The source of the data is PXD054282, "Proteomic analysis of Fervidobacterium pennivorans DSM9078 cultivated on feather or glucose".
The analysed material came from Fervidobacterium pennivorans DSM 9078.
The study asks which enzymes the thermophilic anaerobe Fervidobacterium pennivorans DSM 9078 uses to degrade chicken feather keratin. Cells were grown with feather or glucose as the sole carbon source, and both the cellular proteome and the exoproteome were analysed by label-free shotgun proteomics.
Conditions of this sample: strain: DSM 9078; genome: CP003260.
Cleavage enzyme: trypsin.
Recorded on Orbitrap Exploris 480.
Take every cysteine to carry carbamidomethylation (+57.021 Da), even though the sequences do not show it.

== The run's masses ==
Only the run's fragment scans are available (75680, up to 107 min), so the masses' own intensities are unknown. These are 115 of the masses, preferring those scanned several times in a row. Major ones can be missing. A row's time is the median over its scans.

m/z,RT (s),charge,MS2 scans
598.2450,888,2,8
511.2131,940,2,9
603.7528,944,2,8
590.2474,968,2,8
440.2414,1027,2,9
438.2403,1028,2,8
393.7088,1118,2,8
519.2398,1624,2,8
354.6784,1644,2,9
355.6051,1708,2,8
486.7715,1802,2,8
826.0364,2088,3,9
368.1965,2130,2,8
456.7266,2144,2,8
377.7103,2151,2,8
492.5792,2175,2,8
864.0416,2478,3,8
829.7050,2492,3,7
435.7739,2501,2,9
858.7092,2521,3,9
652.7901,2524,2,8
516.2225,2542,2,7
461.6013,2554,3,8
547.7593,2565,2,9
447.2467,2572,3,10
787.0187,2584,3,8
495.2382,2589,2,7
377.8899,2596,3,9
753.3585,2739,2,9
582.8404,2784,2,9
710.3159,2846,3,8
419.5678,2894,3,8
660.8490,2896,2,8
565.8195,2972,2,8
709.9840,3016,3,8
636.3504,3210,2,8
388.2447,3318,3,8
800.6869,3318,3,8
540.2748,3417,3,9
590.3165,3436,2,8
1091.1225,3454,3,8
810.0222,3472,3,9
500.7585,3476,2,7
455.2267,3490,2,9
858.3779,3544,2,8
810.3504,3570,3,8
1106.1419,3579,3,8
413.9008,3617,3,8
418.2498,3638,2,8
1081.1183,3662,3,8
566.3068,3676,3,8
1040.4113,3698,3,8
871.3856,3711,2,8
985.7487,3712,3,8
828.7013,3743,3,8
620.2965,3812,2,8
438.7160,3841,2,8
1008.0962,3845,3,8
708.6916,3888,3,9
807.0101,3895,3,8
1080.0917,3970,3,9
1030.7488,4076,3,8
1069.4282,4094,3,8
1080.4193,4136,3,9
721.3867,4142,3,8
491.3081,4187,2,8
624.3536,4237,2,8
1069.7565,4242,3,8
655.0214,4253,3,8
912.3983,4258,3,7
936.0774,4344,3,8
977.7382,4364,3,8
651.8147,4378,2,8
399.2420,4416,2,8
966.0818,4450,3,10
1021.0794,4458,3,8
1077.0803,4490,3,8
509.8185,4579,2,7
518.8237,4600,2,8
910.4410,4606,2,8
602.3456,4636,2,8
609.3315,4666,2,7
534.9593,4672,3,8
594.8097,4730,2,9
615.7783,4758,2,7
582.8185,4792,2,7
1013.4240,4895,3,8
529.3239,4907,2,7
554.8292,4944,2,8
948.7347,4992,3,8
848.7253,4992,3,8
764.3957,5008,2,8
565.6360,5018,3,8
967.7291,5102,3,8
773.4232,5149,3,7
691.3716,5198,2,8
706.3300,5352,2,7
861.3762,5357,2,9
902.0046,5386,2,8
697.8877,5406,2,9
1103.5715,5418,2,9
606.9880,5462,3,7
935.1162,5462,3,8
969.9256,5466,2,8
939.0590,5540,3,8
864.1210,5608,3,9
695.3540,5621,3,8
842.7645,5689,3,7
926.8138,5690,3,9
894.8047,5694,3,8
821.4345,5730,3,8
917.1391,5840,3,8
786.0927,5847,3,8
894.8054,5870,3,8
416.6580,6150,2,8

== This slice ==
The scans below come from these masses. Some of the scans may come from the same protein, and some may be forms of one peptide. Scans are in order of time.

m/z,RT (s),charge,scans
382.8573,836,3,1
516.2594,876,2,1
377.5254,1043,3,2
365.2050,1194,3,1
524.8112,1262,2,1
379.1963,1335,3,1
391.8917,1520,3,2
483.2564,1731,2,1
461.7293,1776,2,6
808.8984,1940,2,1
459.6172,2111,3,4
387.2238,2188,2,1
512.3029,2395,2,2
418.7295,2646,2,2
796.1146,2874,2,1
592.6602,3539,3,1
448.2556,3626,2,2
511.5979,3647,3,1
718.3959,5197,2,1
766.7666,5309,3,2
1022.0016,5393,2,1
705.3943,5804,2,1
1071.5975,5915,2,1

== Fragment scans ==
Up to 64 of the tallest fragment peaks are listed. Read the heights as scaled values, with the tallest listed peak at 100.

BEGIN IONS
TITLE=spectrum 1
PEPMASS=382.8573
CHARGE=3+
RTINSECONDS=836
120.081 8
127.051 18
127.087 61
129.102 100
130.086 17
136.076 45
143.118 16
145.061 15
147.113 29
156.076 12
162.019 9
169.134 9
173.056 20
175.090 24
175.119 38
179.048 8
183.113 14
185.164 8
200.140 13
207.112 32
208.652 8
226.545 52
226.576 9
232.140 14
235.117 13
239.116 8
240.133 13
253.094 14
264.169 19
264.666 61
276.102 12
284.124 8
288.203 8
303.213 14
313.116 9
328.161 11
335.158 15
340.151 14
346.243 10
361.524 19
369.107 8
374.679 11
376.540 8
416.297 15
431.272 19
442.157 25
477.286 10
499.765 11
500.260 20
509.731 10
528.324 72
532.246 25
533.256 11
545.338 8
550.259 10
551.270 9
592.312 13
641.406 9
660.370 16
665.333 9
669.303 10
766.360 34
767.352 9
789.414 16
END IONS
Annotated peaks: 175.119 (y1 +R); 303.213 (y2 +K); 431.272 (y3 +Q); 528.324 (y4 +P); 264.666 (y4++); 641.406 (y5 +L); 500.260 (y8++ +DNE); 313.116 (b3-CH4SO); 442.157 (b4-CH4SO); 361.524 (precursor-CH4SO+++)
Putative IDs:
#1 M[+15.9949]DNELPQKR: almost certain
Source protein: Arabinose efflux permease family protein (Ferpe_0416, H9UAL3)

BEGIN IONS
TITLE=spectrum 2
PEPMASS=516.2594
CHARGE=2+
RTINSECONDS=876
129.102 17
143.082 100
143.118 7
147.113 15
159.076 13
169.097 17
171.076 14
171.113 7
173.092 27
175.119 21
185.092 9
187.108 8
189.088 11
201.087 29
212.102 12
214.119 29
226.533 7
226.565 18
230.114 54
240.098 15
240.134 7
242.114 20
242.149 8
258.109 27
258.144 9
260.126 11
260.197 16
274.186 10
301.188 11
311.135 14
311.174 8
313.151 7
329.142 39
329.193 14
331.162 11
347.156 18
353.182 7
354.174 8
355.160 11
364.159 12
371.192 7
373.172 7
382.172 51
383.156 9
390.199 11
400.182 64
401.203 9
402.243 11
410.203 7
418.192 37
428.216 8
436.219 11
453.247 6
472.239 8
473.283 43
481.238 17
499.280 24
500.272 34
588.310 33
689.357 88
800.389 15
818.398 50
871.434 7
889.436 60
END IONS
Annotated peaks: 175.119 (y1 +R); 274.186 (y2 +V); 402.243 (y3 +Q); 473.283 (y4 +A); 588.310 (y5 +D); 689.357 (y6 +T); 818.398 (y7 +E); 889.436 (y8 +A); 143.082 (b2 +AA); 214.119 (b3 +A); 800.389 (y7-H2O); 871.434 (y8-H2O); 436.219 (y8-H2O++); 373.172 (int AAET)
Putative IDs:
#1 AAAETDAQVR: almost certain
Source protein: a variant or close relative of ABC-type dipeptide transport system, periplasmic component (Ferpe_0761, H9UBI5)

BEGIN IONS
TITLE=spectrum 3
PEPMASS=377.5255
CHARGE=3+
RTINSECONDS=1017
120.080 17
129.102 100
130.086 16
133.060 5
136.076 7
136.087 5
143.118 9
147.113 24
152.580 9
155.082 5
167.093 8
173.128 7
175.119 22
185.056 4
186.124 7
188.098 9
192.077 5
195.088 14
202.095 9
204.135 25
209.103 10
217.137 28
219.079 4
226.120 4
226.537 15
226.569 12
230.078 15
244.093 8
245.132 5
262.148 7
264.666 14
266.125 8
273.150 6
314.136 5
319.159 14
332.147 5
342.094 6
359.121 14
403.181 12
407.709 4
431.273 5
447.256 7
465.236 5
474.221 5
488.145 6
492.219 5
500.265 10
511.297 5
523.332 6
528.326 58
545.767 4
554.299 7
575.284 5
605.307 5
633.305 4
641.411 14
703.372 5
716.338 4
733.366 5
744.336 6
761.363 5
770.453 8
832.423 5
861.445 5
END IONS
Relative to scan 1, the neutral mass is about 16.00 Da lighter. The peaks in common include that scan's y1, y3, y4, y4++, y5 and y8++.
Annotated peaks: 175.119 (y1 +R); 431.273 (y3 +QK); 528.326 (y4 +P); 264.666 (y4++); 641.411 (y5 +L); 770.453 (y6 +E); 500.265 (y8++ +DN); 511.297 (y4-NH3); 219.079 (a2); 359.121 (int DNE)
Putative IDs:
#1 MDNELPQKR: almost certain
Source protein: Arabinose efflux permease family protein (Ferpe_0416, H9UAL3)

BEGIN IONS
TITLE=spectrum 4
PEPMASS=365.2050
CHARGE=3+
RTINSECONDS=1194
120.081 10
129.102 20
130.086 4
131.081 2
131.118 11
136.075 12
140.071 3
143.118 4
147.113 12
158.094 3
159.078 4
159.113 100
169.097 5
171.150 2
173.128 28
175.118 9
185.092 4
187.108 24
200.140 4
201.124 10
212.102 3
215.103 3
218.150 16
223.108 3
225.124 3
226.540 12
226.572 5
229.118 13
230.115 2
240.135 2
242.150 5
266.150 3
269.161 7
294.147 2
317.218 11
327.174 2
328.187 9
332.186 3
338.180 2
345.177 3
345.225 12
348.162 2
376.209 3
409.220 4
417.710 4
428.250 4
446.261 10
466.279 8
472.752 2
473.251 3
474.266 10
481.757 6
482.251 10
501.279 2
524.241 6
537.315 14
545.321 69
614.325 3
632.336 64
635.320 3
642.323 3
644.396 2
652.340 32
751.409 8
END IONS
Annotated peaks: 147.113 (y1 +K); 466.279 (y3 +YR); 537.315 (y4 +A); 269.161 (y4++); 652.340 (y5 +D); 751.409 (y6 +V); 376.209 (y6++); 242.150 (b2 +LQ); 129.102 (y1-H2O); 130.086 (y1-NH3); 635.320 (y5-NH3); 481.757 (y8-H2O++); 482.251 (y8-NH3++); 225.124 (b2-NH3); 136.075 (immonium Y)
Putative IDs:
#1 LQTVDAYRK: almost certain
Source protein: Arabinose efflux permease family protein (Ferpe_0416, H9UAL3)

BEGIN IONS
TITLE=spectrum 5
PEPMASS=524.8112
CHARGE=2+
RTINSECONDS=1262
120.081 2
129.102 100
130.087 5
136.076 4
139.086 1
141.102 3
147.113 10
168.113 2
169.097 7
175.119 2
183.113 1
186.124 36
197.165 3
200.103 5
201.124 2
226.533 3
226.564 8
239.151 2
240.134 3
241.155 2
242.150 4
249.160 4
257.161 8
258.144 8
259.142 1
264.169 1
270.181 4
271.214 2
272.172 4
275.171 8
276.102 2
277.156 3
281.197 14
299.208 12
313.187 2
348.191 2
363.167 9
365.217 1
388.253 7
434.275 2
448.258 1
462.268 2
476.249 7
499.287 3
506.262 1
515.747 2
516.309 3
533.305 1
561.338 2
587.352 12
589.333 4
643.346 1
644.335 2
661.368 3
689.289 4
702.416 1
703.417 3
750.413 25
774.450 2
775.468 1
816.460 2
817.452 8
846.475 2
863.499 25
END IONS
Annotated peaks: 147.113 (y1 +K); 275.171 (y2 +Q); 388.253 (y3 +I); 516.309 (y4 +Q); 587.352 (y5 +A); 750.413 (y6 +Y); 863.499 (y7 +L); 186.124 (b2 +GK); 299.208 (b3 +L); 462.268 (b4 +Y); 533.305 (b5 +A); 661.368 (b6 +Q); 774.450 (b7 +I); 129.102 (y1-H2O); 130.087 (y1-NH3); 257.161 (y2-H2O); 258.144 (y2-NH3); 499.287 (y4-NH3); 846.475 (y7-NH3); 168.113 (b2-H2O); 169.097 (b2-NH3); 281.197 (b3-H2O); 644.335 (b6-NH3); 271.214 (a3); 434.275 (a4); 200.103 (int AQ); 242.150 (int QI); 249.160 (int LY-CO); 277.156 (int LY); 313.187 (int AQI); 348.191 (int LYA); 363.167 (int YAQ); 476.249 (int LYAQ); 136.076 (immonium Y)
Putative IDs:
#1 GKLYAQIQK: almost certain
Source protein: a variant or close relative of ABC-type dipeptide transport system, periplasmic component (Ferpe_0761, H9UBI5)

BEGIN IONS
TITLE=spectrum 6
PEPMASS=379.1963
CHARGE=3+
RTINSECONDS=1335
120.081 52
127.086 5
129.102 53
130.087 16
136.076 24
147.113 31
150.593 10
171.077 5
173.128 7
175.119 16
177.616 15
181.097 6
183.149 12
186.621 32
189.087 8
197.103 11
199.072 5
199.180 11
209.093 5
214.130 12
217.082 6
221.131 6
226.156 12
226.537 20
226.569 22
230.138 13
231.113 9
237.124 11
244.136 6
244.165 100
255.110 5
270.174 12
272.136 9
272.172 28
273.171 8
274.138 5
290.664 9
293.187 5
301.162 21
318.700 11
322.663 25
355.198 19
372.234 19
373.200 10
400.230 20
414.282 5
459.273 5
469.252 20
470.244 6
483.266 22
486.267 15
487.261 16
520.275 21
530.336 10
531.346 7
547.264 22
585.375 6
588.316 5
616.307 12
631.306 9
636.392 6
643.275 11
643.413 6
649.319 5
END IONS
Annotated peaks: 147.113 (y1 +K); 244.165 (y2 +P); 520.275 (y4 +FE); 649.319 (y5 +E); 214.130 (b2 +GR); 301.162 (b3 +S); 400.230 (b4 +V); 487.261 (b5 +S); 244.136 (b5++); 616.307 (b6 +E); 129.102 (y1-H2O); 130.087 (y1-NH3); 226.156 (y2-H2O); 355.198 (y3-H2O); 631.306 (y5-H2O); 197.103 (b2-NH3); 469.252 (b5-H2O); 372.234 (a4); 189.087 (int SE-CO); 199.072 (int SE-H2O); 217.082 (int SE); 274.138 (int SVS); 120.081 (immonium F)
Putative IDs:
#1 GRSVSEFEPK: almost certain
Source protein: ABC-type dipeptide transport system, periplasmic component (Ferpe_0761, H9UBI5)

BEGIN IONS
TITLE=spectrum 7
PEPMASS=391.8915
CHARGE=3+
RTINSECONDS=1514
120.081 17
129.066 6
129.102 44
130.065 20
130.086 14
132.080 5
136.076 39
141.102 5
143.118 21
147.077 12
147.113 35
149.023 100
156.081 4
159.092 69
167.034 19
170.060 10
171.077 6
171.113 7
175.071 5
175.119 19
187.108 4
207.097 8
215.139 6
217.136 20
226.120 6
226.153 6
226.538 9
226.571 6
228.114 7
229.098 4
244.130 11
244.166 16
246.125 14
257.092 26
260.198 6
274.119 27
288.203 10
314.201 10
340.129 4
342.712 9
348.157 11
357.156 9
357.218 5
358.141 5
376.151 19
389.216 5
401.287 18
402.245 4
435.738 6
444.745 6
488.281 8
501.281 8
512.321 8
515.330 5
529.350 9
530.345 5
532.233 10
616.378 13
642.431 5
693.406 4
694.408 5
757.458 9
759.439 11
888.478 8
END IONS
Annotated peaks: 175.119 (y1 +R); 288.203 (y2 +I); 401.287 (y3 +I); 529.350 (y4 +Q); 642.431 (y5 +I); 757.458 (y6 +D); 175.071 (b2 +SS); 532.233 (b5 +NKD); 512.321 (y4-NH3); 147.077 (a2)
Putative IDs:
#1 SSNKDIQIIR: highly likely
Source protein: a variant or close relative of ABC-type dipeptide transport system, periplasmic component (Ferpe_0761, H9UBI5)

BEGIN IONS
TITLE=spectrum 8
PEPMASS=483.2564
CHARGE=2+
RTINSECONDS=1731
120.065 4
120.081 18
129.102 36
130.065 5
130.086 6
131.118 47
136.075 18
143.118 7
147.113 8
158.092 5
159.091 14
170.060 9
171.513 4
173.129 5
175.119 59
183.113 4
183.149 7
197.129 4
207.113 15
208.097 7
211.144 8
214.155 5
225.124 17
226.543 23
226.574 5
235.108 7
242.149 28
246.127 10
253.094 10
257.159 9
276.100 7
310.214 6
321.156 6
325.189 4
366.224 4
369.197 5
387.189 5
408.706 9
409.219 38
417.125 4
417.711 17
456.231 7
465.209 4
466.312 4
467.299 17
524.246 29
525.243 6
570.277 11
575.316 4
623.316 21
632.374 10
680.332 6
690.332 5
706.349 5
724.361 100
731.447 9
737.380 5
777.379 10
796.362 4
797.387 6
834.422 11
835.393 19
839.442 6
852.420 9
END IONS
Relative to scan 4, the neutral mass is about 128.09 Da lighter. The peaks in common include that scan's b2. Shifted by that mass: scan 4's y4 to 409.219 (y3 here), y5 to 524.246 (y4 here), y6 to 623.316 (y5 here).
Annotated peaks: 175.119 (y1 +R); 409.219 (y3 +AY); 524.246 (y4 +D); 623.316 (y5 +V); 724.361 (y6 +T); 852.420 (y7 +Q); 242.149 (b2 +LQ); 158.092 (y1-NH3); 321.156 (y2-NH3); 706.349 (y6-H2O); 835.393 (y7-NH3); 417.711 (y7-H2O++); 225.124 (b2-NH3); 325.189 (b3-H2O); 214.155 (a2); 207.113 (int AY-CO); 235.108 (int AY); 387.189 (int TVDA); 136.075 (immonium Y)
Putative IDs:
#1 LQTVDAYR: almost certain
Source protein: Arabinose efflux permease family protein (Ferpe_0416, H9UAL3)

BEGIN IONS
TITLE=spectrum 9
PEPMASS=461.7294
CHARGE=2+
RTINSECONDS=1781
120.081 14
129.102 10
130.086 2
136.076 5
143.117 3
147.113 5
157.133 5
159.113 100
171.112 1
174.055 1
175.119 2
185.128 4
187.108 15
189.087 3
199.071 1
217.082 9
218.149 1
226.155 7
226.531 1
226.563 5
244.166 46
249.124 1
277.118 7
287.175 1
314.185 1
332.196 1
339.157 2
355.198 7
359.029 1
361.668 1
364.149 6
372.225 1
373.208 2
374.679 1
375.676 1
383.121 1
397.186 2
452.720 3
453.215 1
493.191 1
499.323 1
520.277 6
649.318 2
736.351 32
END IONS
Compared with scan 6, the neutral mass is about 213.12 Da lighter. Shared peaks include that scan's y1, y2, y4 and y5. Moved by the same mass: that scan's b4 to 187.108 (b2 here).
Annotated peaks: 147.113 (y1 +K); 244.166 (y2 +P); 373.208 (y3 +E); 520.277 (y4 +F); 649.318 (y5 +E); 736.351 (y6 +S); 187.108 (b2 +SV); 129.102 (y1-H2O); 130.086 (y1-NH3); 226.155 (y2-H2O); 355.198 (y3-H2O); 159.113 (a2); 452.720 (precursor-H2O++); 453.215 (precursor-NH3++); 189.087 (int SE-CO); 199.071 (int SE-H2O); 217.082 (int SE); 249.124 (int EF-CO); 277.118 (int EF); 364.149 (int SEF); 493.191 (int SEFE); 120.081 (immonium F)
Putative IDs:
#1 SVSEFEPK: almost certain
Source protein: ABC-type dipeptide transport system, periplasmic component (Ferpe_0761, H9UBI5)

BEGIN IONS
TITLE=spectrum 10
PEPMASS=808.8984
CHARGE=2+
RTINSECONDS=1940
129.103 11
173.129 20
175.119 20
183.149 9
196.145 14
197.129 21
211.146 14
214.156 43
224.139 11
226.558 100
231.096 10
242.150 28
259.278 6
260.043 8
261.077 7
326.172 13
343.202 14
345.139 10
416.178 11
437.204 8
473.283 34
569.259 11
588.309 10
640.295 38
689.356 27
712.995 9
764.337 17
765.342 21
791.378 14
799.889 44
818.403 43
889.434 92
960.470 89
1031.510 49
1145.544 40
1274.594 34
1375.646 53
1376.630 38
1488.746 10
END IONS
Relative to scan 2, this peptide measures about 585.28 Da heavier. Recurring here: that scan's y1, y4, y5, y6, y7 and y8.
Annotated peaks: 175.119 (y1 +R); 473.283 (y4 +AQV); 588.309 (y5 +D); 689.356 (y6 +T); 818.403 (y7 +E); 889.434 (y8 +A); 960.470 (y9 +A); 1031.510 (y10 +A); 1145.544 (y11 +N); 1274.594 (y12 +E); 1375.646 (y13 +T); 1488.746 (y14 +L); 242.150 (b2 +QL); 343.202 (b3 +T); 224.139 (b2-H2O); 326.172 (b3-NH3); 569.259 (b5-NH3); 640.295 (b6-NH3); 214.156 (a2); 799.889 (precursor-H2O++); 231.096 (int TE); 345.139 (int TEN); 416.178 (int TENA)
Putative IDs:
#1 QLTENAAAETDAQVR: almost certain
Source protein: a variant or close relative of ABC-type dipeptide transport system, periplasmic component (Ferpe_0761, H9UBI5)

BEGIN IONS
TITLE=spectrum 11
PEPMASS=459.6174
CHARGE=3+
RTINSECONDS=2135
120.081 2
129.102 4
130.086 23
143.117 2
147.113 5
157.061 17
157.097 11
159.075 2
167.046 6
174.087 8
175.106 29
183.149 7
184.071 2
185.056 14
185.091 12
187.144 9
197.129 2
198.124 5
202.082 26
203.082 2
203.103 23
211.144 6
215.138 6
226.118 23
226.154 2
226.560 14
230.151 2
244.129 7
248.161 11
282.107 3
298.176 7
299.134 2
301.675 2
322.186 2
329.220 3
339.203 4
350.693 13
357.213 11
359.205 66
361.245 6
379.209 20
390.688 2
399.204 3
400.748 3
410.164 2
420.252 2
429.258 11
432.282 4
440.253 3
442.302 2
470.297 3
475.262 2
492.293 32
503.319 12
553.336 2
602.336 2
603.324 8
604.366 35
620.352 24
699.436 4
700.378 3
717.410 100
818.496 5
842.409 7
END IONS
Annotated peaks: none
Putative IDs: unassigned

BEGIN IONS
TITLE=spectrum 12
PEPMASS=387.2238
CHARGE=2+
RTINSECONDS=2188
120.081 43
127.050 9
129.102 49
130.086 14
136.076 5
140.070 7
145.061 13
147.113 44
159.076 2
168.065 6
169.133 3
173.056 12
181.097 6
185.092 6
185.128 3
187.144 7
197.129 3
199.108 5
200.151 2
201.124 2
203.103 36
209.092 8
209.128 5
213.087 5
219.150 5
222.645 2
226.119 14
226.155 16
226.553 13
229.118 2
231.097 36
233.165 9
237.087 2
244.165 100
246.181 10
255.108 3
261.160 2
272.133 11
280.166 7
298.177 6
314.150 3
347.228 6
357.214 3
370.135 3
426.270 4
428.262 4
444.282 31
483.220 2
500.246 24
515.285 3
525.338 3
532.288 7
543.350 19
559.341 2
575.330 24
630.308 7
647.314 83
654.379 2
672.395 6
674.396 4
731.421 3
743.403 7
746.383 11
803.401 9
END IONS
Annotated peaks: 147.113 (y1 +K); 246.181 (y2 +V); 347.228 (y3 +T); 444.282 (y4 +P); 222.645 (y4++); 543.350 (y5 +V); 672.395 (y6 +E); 231.097 (b2 +TE); 129.102 (y1-H2O); 130.086 (y1-NH3); 426.270 (y4-H2O); 525.338 (y5-H2O); 654.379 (y6-H2O); 213.087 (b2-H2O); 203.103 (a2); 280.166 (int VPT-H2O); 298.177 (int VPT)
Putative IDs:
#1 TEVPTVK: almost certain
Source protein: ABC-type dipeptide transport system, periplasmic component (Ferpe_0761, H9UBI5)

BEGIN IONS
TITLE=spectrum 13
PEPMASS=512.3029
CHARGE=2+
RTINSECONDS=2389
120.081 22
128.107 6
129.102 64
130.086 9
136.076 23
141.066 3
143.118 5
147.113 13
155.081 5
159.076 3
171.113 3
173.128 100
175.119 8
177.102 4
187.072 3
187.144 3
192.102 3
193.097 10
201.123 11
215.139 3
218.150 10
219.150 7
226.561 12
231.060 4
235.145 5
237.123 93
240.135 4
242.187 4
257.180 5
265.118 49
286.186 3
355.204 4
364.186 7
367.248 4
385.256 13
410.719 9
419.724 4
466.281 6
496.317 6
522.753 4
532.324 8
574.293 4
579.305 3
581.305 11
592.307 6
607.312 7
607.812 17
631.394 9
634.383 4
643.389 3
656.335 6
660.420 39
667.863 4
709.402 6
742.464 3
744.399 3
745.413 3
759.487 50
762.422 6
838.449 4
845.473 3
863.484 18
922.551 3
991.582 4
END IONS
Annotated peaks: 147.113 (y1 +K); 257.180 (y4++ +PIR); 660.420 (y5 +F); 759.487 (y6 +V); 922.551 (y7 +Y); 265.118 (b2 +TY); 364.186 (b3 +V); 129.102 (y1-H2O); 130.086 (y1-NH3); 286.186 (y2-NH3); 643.389 (y5-NH3); 742.464 (y6-NH3); 237.123 (a2); 367.248 (int PIR); 120.081 (immonium F); 136.076 (immonium Y)
Putative IDs:
#1 TYVFPIRK: almost certain
Source protein: a variant or close relative of ABC-type dipeptide transport system, periplasmic component (Ferpe_0761, H9UBI5)

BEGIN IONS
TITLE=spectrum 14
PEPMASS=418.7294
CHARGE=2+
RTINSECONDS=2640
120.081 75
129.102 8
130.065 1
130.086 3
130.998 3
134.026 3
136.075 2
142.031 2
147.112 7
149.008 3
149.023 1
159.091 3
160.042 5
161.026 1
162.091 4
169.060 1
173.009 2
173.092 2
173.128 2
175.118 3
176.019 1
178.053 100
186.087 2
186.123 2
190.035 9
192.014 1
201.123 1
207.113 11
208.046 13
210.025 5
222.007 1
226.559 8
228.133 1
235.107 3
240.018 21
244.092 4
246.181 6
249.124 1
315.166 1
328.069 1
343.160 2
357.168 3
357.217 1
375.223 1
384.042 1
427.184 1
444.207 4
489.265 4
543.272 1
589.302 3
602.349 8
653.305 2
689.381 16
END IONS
Annotated peaks: 147.112 (y1 +K); 246.181 (y2 +V); 375.223 (y3 +E); 489.265 (y4 +N); 602.349 (y5 +L); 689.381 (y6 +S); 235.107 (b2 +FS); 129.102 (y1-H2O); 130.086 (y1-NH3); 207.113 (a2); 315.166 (int SLN); 343.160 (int NEV); 444.207 (int SLNE); 120.081 (immonium F)
Putative IDs:
#1 FSLNEVK: almost certain
Source protein: a variant or close relative of ABC-type dipeptide transport system, periplasmic component (Ferpe_0761, H9UBI5)

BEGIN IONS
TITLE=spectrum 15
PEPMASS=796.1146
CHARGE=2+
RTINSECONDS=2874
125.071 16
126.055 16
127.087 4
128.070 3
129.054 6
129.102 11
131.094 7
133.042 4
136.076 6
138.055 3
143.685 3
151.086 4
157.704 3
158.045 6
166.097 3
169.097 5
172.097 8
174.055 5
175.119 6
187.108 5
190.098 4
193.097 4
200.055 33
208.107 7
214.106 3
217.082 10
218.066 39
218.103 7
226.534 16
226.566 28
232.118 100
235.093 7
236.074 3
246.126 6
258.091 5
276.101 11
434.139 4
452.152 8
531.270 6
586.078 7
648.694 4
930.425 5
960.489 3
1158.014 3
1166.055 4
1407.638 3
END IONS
Annotated peaks: none
Putative IDs: unknown

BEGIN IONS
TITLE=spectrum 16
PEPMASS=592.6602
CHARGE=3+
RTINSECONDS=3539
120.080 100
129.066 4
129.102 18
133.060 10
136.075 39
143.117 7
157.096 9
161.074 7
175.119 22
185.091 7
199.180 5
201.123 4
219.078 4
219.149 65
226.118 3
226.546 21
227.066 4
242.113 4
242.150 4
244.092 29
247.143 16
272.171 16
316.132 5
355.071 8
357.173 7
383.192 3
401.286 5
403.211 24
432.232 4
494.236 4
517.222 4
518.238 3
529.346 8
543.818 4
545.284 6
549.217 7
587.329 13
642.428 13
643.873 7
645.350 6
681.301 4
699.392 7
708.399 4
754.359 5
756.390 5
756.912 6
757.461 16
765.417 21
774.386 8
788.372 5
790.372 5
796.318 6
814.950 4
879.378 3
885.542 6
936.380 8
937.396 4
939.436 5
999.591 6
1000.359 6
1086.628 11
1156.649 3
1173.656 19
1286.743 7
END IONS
Relative to scan 7, the neutral mass is about 602.31 Da heavier. Shared peaks include scan 7's y1, y3, y4, y5 and y6.
Annotated peaks: 175.119 (y1 +R); 401.286 (y3 +II); 529.346 (y4 +Q); 642.428 (y5 +I); 757.461 (y6 +D); 885.542 (y7 +K); 999.591 (y8 +N); 1086.628 (y9 +S); 543.818 (y9++); 1173.656 (y10 +S); 587.329 (y10++); 1286.743 (y11 +L); 643.873 (y11++); 765.417 (y13++ +DQ); 814.950 (y14++ +V); 247.143 (b2 +FV); 699.392 (y12-NH3++); 219.149 (a2); 201.123 (int LS); 242.150 (int QL); 244.092 (int DQ); 357.173 (int DQL); 120.080 (immonium F)
Putative IDs:
#1 FVDQLSSNKDIQIIR: almost certain
Source protein: a variant or close relative of ABC-type dipeptide transport system, periplasmic component (Ferpe_0761, H9UBI5)

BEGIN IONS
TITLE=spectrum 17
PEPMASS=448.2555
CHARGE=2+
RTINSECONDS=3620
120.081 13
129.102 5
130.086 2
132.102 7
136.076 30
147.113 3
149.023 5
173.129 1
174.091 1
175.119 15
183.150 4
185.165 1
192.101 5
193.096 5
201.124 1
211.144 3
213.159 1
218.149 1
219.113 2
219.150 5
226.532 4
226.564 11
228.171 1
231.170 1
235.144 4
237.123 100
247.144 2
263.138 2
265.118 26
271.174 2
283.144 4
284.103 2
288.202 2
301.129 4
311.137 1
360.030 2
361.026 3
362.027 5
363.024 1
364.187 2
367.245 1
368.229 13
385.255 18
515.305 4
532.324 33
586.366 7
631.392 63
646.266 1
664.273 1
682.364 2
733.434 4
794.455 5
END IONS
Compared with scan 13, the neutral mass is about 128.09 Da lighter. The peaks in common include that scan's b2 and b3. Moved by the same mass: that scan's y5 to 532.324 (y4 here), y6 to 631.392 (y5 here), y7 to 794.455 (y6 here).
Annotated peaks: 175.119 (y1 +R); 288.202 (y2 +I); 385.255 (y3 +P); 532.324 (y4 +F); 631.392 (y5 +V); 794.455 (y6 +Y); 265.118 (b2 +TY); 364.187 (b3 +V); 271.174 (y2-NH3); 367.245 (y3-H2O); 368.229 (y3-NH3); 237.123 (a2); 183.150 (int PI-CO); 211.144 (int PI); 219.150 (int VF-CO); 235.144 (int YV-CO); 247.144 (int VF); 263.138 (int YV); 120.081 (immonium F); 136.076 (immonium Y)
Putative IDs:
#1 TYVFPIR: almost certain
Source protein: a variant or close relative of ABC-type dipeptide transport system, periplasmic component (Ferpe_0761, H9UBI5)

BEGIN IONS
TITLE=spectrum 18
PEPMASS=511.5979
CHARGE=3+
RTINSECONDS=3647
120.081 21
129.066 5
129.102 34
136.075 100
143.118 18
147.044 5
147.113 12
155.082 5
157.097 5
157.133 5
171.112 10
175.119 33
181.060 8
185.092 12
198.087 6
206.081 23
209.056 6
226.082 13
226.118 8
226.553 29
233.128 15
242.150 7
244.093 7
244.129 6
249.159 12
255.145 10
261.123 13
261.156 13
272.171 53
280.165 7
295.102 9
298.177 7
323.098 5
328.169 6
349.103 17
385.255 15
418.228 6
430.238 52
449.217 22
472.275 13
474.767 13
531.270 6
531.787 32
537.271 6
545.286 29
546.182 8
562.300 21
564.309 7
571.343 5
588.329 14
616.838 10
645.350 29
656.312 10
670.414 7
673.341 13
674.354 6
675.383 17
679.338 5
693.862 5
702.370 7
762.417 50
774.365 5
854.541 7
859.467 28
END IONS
Annotated peaks: 175.119 (y1 +R); 564.309 (y4 +EFL); 679.338 (y5 +D); 418.228 (y6++ +R); 474.767 (y7++ +I); 531.787 (y8++ +N); 588.329 (y9++ +L); 616.838 (y10++ +G); 645.350 (y11++ +G); 702.370 (y12++ +N); 244.093 (b2 +EN); 693.862 (y12-NH3++); 226.082 (b2-H2O); 120.081 (immonium F)
Putative IDs:
#1 ENGGLNIRDEFLR: almost certain
Source protein: NADH:ubiquinone oxidoreductase 24 kD subunit (Ferpe_1119, H9UCH7)
Apparently also in the isolation window: YPSLLGMNK, 2+, precursor 511.77. Ions: 147.113 (y1); 261.123 (b2); 261.156 (y2); 449.217 (y4); 562.300 (y5); 675.383 (y6); 762.417 (y7); 859.467 (y8)

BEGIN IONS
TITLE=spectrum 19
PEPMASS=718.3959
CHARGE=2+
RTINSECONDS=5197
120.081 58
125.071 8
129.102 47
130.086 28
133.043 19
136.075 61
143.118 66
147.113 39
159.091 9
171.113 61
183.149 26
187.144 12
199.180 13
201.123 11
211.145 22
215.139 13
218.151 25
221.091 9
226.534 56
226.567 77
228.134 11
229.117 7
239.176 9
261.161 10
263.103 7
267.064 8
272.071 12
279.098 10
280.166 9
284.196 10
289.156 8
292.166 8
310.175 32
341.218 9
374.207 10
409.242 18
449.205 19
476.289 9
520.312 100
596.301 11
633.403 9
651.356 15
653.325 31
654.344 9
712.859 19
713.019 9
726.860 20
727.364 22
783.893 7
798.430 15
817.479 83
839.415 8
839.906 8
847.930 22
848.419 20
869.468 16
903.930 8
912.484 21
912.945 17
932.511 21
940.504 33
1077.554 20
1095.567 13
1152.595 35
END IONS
Annotated peaks: 147.113 (y1 +K); 310.175 (y2 +Y); 520.312 (y4 +PL); 817.479 (y7 +PSL); 409.242 (y7++); 932.511 (y8 +D); 1095.567 (y9 +Y); 1152.595 (y10 +G); 171.113 (b2 +GL); 284.196 (b3 +L); 341.218 (b4 +G); 129.102 (y1-H2O); 130.086 (y1-NH3); 292.166 (y2-H2O); 1077.554 (y9-H2O); 143.118 (a2); 183.149 (int LP-CO); 201.123 (int SL); 211.145 (int LP); 221.091 (int GY); 279.098 (int YD); 374.207 (int PLY); 449.205 (int LGYD); 136.075 (immonium Y)
Putative IDs:
#1 GLLGYDPSLPLYK: almost certain
Source protein: a variant or close relative of ABC-type dipeptide transport system, periplasmic component (Ferpe_0761, H9UBI5)

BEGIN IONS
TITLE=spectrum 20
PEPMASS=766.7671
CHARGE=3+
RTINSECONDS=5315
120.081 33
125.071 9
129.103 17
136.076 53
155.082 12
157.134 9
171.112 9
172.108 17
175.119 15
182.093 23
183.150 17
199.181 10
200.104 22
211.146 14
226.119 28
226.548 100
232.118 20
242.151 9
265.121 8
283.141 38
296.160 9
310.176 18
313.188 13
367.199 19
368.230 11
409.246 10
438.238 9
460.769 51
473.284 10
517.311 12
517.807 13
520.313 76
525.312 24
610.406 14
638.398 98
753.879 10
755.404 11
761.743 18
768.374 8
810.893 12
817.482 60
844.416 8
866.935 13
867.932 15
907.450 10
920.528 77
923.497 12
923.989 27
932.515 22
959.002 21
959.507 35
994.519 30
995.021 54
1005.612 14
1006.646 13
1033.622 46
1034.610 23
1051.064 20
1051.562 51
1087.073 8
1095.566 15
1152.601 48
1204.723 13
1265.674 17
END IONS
Against scan 19, the neutral mass is about 862.50 Da heavier. The peaks in common include scan 19's y2, y4, y7, y7++, y8, y9 and y10. Shifted by that mass: that scan's b2 to 1033.622 (b10 here).
Annotated peaks: 310.176 (y2 +YK); 520.313 (y4 +PL); 817.482 (y7 +PSL); 409.246 (y7++); 932.515 (y8 +D); 1095.566 (y9 +Y); 1152.601 (y10 +G); 1265.674 (y11 +L); 525.312 (b5); 638.398 (b6 +L); 368.230 (b7++ +P); 920.528 (b9 +QG); 460.769 (b9++); 1033.622 (b10 +L); 517.311 (b10++); 129.103 (y1-H2O); 120.081 (b2-NH3++); 610.406 (a6); 171.112 (int GL); 183.150 (int LP-CO); 211.146 (int LP); 226.119 (int PQ); 283.141 (int PQG); 136.076 (immonium Y)
Putative IDs:
#1 RVPTALPQGLLGYDPSLPLYK: almost certain
Source protein: a variant or close relative of ABC-type dipeptide transport system, periplasmic component (Ferpe_0761, H9UBI5)

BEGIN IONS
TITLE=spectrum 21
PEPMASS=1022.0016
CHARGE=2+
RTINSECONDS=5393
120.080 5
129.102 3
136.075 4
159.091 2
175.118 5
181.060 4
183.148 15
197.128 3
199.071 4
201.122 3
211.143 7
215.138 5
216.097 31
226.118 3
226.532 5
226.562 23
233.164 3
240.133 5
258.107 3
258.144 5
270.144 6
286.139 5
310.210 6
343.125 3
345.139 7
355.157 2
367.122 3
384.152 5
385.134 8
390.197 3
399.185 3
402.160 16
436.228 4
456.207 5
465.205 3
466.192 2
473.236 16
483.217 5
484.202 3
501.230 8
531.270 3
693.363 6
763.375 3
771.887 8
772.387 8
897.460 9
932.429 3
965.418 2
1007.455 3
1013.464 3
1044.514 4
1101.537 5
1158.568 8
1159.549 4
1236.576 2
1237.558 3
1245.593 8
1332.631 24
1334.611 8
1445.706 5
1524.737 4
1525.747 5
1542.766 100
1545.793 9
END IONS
Annotated peaks: 175.118 (y1 +R); 1542.766 (y12); 771.887 (y12++); 286.139 (b3 +EGV); 501.230 (b5 +NT); 1525.747 (y12-NH3); 763.375 (y12-NH3++); 483.217 (b5-H2O); 484.202 (b5-NH3); 258.144 (a3); 473.236 (a5); 120.080 (immonium F); 136.075 (immonium Y); 772.387 (y12++ iso1)
Putative IDs:
#1 EGVNTYNEIM[+15.9949]RVGELFR: less likely
Source protein: SIS domain-containing protein (ENT72_08400, A0A7C4WD57), if the peptide is right

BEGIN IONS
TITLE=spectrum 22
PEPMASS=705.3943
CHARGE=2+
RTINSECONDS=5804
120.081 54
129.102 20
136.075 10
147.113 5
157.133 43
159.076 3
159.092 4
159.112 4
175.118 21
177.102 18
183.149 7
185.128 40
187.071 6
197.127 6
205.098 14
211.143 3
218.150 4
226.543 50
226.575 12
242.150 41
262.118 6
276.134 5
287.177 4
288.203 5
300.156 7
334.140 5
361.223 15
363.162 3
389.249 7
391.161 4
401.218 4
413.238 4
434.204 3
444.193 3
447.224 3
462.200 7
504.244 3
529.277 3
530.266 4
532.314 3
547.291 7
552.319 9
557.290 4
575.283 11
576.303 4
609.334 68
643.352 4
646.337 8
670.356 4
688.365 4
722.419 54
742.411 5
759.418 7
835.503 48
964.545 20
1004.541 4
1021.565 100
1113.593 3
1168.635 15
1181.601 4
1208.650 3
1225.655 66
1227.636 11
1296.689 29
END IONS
Annotated peaks: 175.118 (y1 +R); 288.203 (y2 +L); 389.249 (y3 +T); 552.319 (y4 +Y); 609.334 (y5 +G); 722.419 (y6 +L); 835.503 (y7 +L); 964.545 (y8 +E); 1021.565 (y9 +G); 1168.635 (y10 +F); 1225.655 (y11 +G); 1296.689 (y12 +A); 185.128 (b2 +IA); 242.150 (b3 +G); 575.283 (b6 +FGE); 688.365 (b7 +L); 1004.541 (y9-NH3); 576.303 (y10-NH3++); 670.356 (b7-H2O); 157.133 (a2); 547.291 (a6); 159.076 (int GE-CO); 177.102 (int GF-CO); 187.071 (int GE); 205.098 (int GF); 262.118 (int GFG); 276.134 (int AGF); 300.156 (int GEL); 334.140 (int FGE); 391.161 (int GFGE); 413.238 (int GELL); 447.224 (int FGEL); 120.081 (immonium F); 136.075 (immonium Y)
Putative IDs:
#1 IAGFGELLGYTLR: almost certain
Source protein: Arabinose efflux permease family protein (Ferpe_0416, H9UAL3)

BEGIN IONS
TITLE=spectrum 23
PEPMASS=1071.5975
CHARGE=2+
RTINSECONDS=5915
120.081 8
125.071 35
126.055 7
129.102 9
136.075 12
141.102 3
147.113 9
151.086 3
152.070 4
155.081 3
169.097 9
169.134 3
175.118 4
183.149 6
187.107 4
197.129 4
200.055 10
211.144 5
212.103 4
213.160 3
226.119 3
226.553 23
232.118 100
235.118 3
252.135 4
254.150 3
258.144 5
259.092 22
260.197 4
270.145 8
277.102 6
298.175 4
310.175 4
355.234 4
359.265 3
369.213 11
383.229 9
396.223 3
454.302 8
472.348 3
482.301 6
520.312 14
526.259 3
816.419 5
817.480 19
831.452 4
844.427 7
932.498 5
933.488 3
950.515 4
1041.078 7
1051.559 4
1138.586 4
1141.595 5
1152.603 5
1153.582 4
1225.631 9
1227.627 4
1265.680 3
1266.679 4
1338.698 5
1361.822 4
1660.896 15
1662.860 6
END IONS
Compared with scan 20, the neutral mass is about 156.10 Da lighter. The peaks in common include scan 20's y2, y4, y7, y8, y10 and y11. Shifted by that mass: scan 20's b5 to 369.213 (b4 here), b6 to 482.301 (b5 here).
Annotated peaks: 147.113 (y1 +K); 310.175 (y2 +Y); 520.312 (y4 +PL); 817.480 (y7 +PSL); 932.498 (y8 +D); 1152.603 (y10 +GY); 1265.680 (y11 +L); 1660.896 (y15); 197.129 (b2 +VP); 298.175 (b3 +T); 369.213 (b4 +A); 482.301 (b5 +L); 129.102 (y1-H2O); 169.134 (a2); 454.302 (a5); 252.135 (int PTA-H2O); 270.145 (int PTA); 383.229 (int PTAL); 396.223 (int LPQG); 136.075 (immonium Y); 1266.679 (y11 iso1)
Putative IDs:
#1 VPTALPQGLLGYDPSLPLYK: almost certain
Source protein: a variant or close relative of ABC-type dipeptide transport system, periplasmic component (Ferpe_0761, H9UBI5)

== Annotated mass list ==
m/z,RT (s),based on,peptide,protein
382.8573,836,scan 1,M[+15.9949]DNELPQKR,Arabinose efflux permease family protein (H9UAL3)
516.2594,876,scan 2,AAAETDAQVR,"a variant or close relative of ABC-type dipeptide transport system, periplasmic component (H9UBI5)"
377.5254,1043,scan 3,MDNELPQKR,Arabinose efflux permease family protein (H9UAL3)
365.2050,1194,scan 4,LQTVDAYRK,Arabinose efflux permease family protein (H9UAL3)
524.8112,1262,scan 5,GKLYAQIQK,"a variant or close relative of ABC-type dipeptide transport system, periplasmic component (H9UBI5)"
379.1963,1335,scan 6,GRSVSEFEPK,"ABC-type dipeptide transport system, periplasmic component (H9UBI5)"
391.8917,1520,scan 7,SSNKDIQIIR,"a variant or close relative of ABC-type dipeptide transport system, periplasmic component (H9UBI5)"
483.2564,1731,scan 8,LQTVDAYR,Arabinose efflux permease family protein (H9UAL3)
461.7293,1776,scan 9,SVSEFEPK,"ABC-type dipeptide transport system, periplasmic component (H9UBI5)"
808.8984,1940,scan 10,QLTENAAAETDAQVR,"a variant or close relative of ABC-type dipeptide transport system, periplasmic component (H9UBI5)"
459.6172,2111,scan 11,unknown,-
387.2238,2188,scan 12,TEVPTVK,"ABC-type dipeptide transport system, periplasmic component (H9UBI5)"
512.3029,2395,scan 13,TYVFPIRK,"a variant or close relative of ABC-type dipeptide transport system, periplasmic component (H9UBI5)"
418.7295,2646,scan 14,FSLNEVK,"a variant or close relative of ABC-type dipeptide transport system, periplasmic component (H9UBI5)"
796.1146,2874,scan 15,unknown,-
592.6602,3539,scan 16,FVDQLSSNKDIQIIR,"a variant or close relative of ABC-type dipeptide transport system, periplasmic component (H9UBI5)"
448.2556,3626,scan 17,TYVFPIR,"a variant or close relative of ABC-type dipeptide transport system, periplasmic component (H9UBI5)"
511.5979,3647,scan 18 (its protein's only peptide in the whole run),ENGGLNIRDEFLR,NADH:ubiquinone oxidoreductase 24 kD subunit (H9UCH7) (rests on one peptide)
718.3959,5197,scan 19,GLLGYDPSLPLYK,"a variant or close relative of ABC-type dipeptide transport system, periplasmic component (H9UBI5)"
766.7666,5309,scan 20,RVPTALPQGLLGYDPSLPLYK,"a variant or close relative of ABC-type dipeptide transport system, periplasmic component (H9UBI5)"
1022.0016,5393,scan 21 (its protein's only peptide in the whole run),EGVNTYNEIM[+15.9949]RVGELFR (only a guess),"SIS domain-containing protein (A0A7C4WD57), if the peptide is right (rests on one peptide)"
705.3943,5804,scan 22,IAGFGELLGYTLR,Arabinose efflux permease family protein (H9UAL3)
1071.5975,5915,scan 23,VPTALPQGLLGYDPSLPLYK,"a variant or close relative of ABC-type dipeptide transport system, periplasmic component (H9UBI5)"

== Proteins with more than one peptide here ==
- Scans 1, 3, 4, 8 and 22: 4 peptides of Arabinose efflux permease family protein (Ferpe_0416, H9UAL3). These scans cover residues 8-16, 60-72 and 175-183 of its 407 residues.
- Scans 2, 5, 6, 7, 9, 10, 12, 13, 14, 16, 17, 19, 20 and 23: 14 peptides of ABC-type dipeptide transport system, periplasmic component (Ferpe_0761, H9UBI5) or of its close relatives.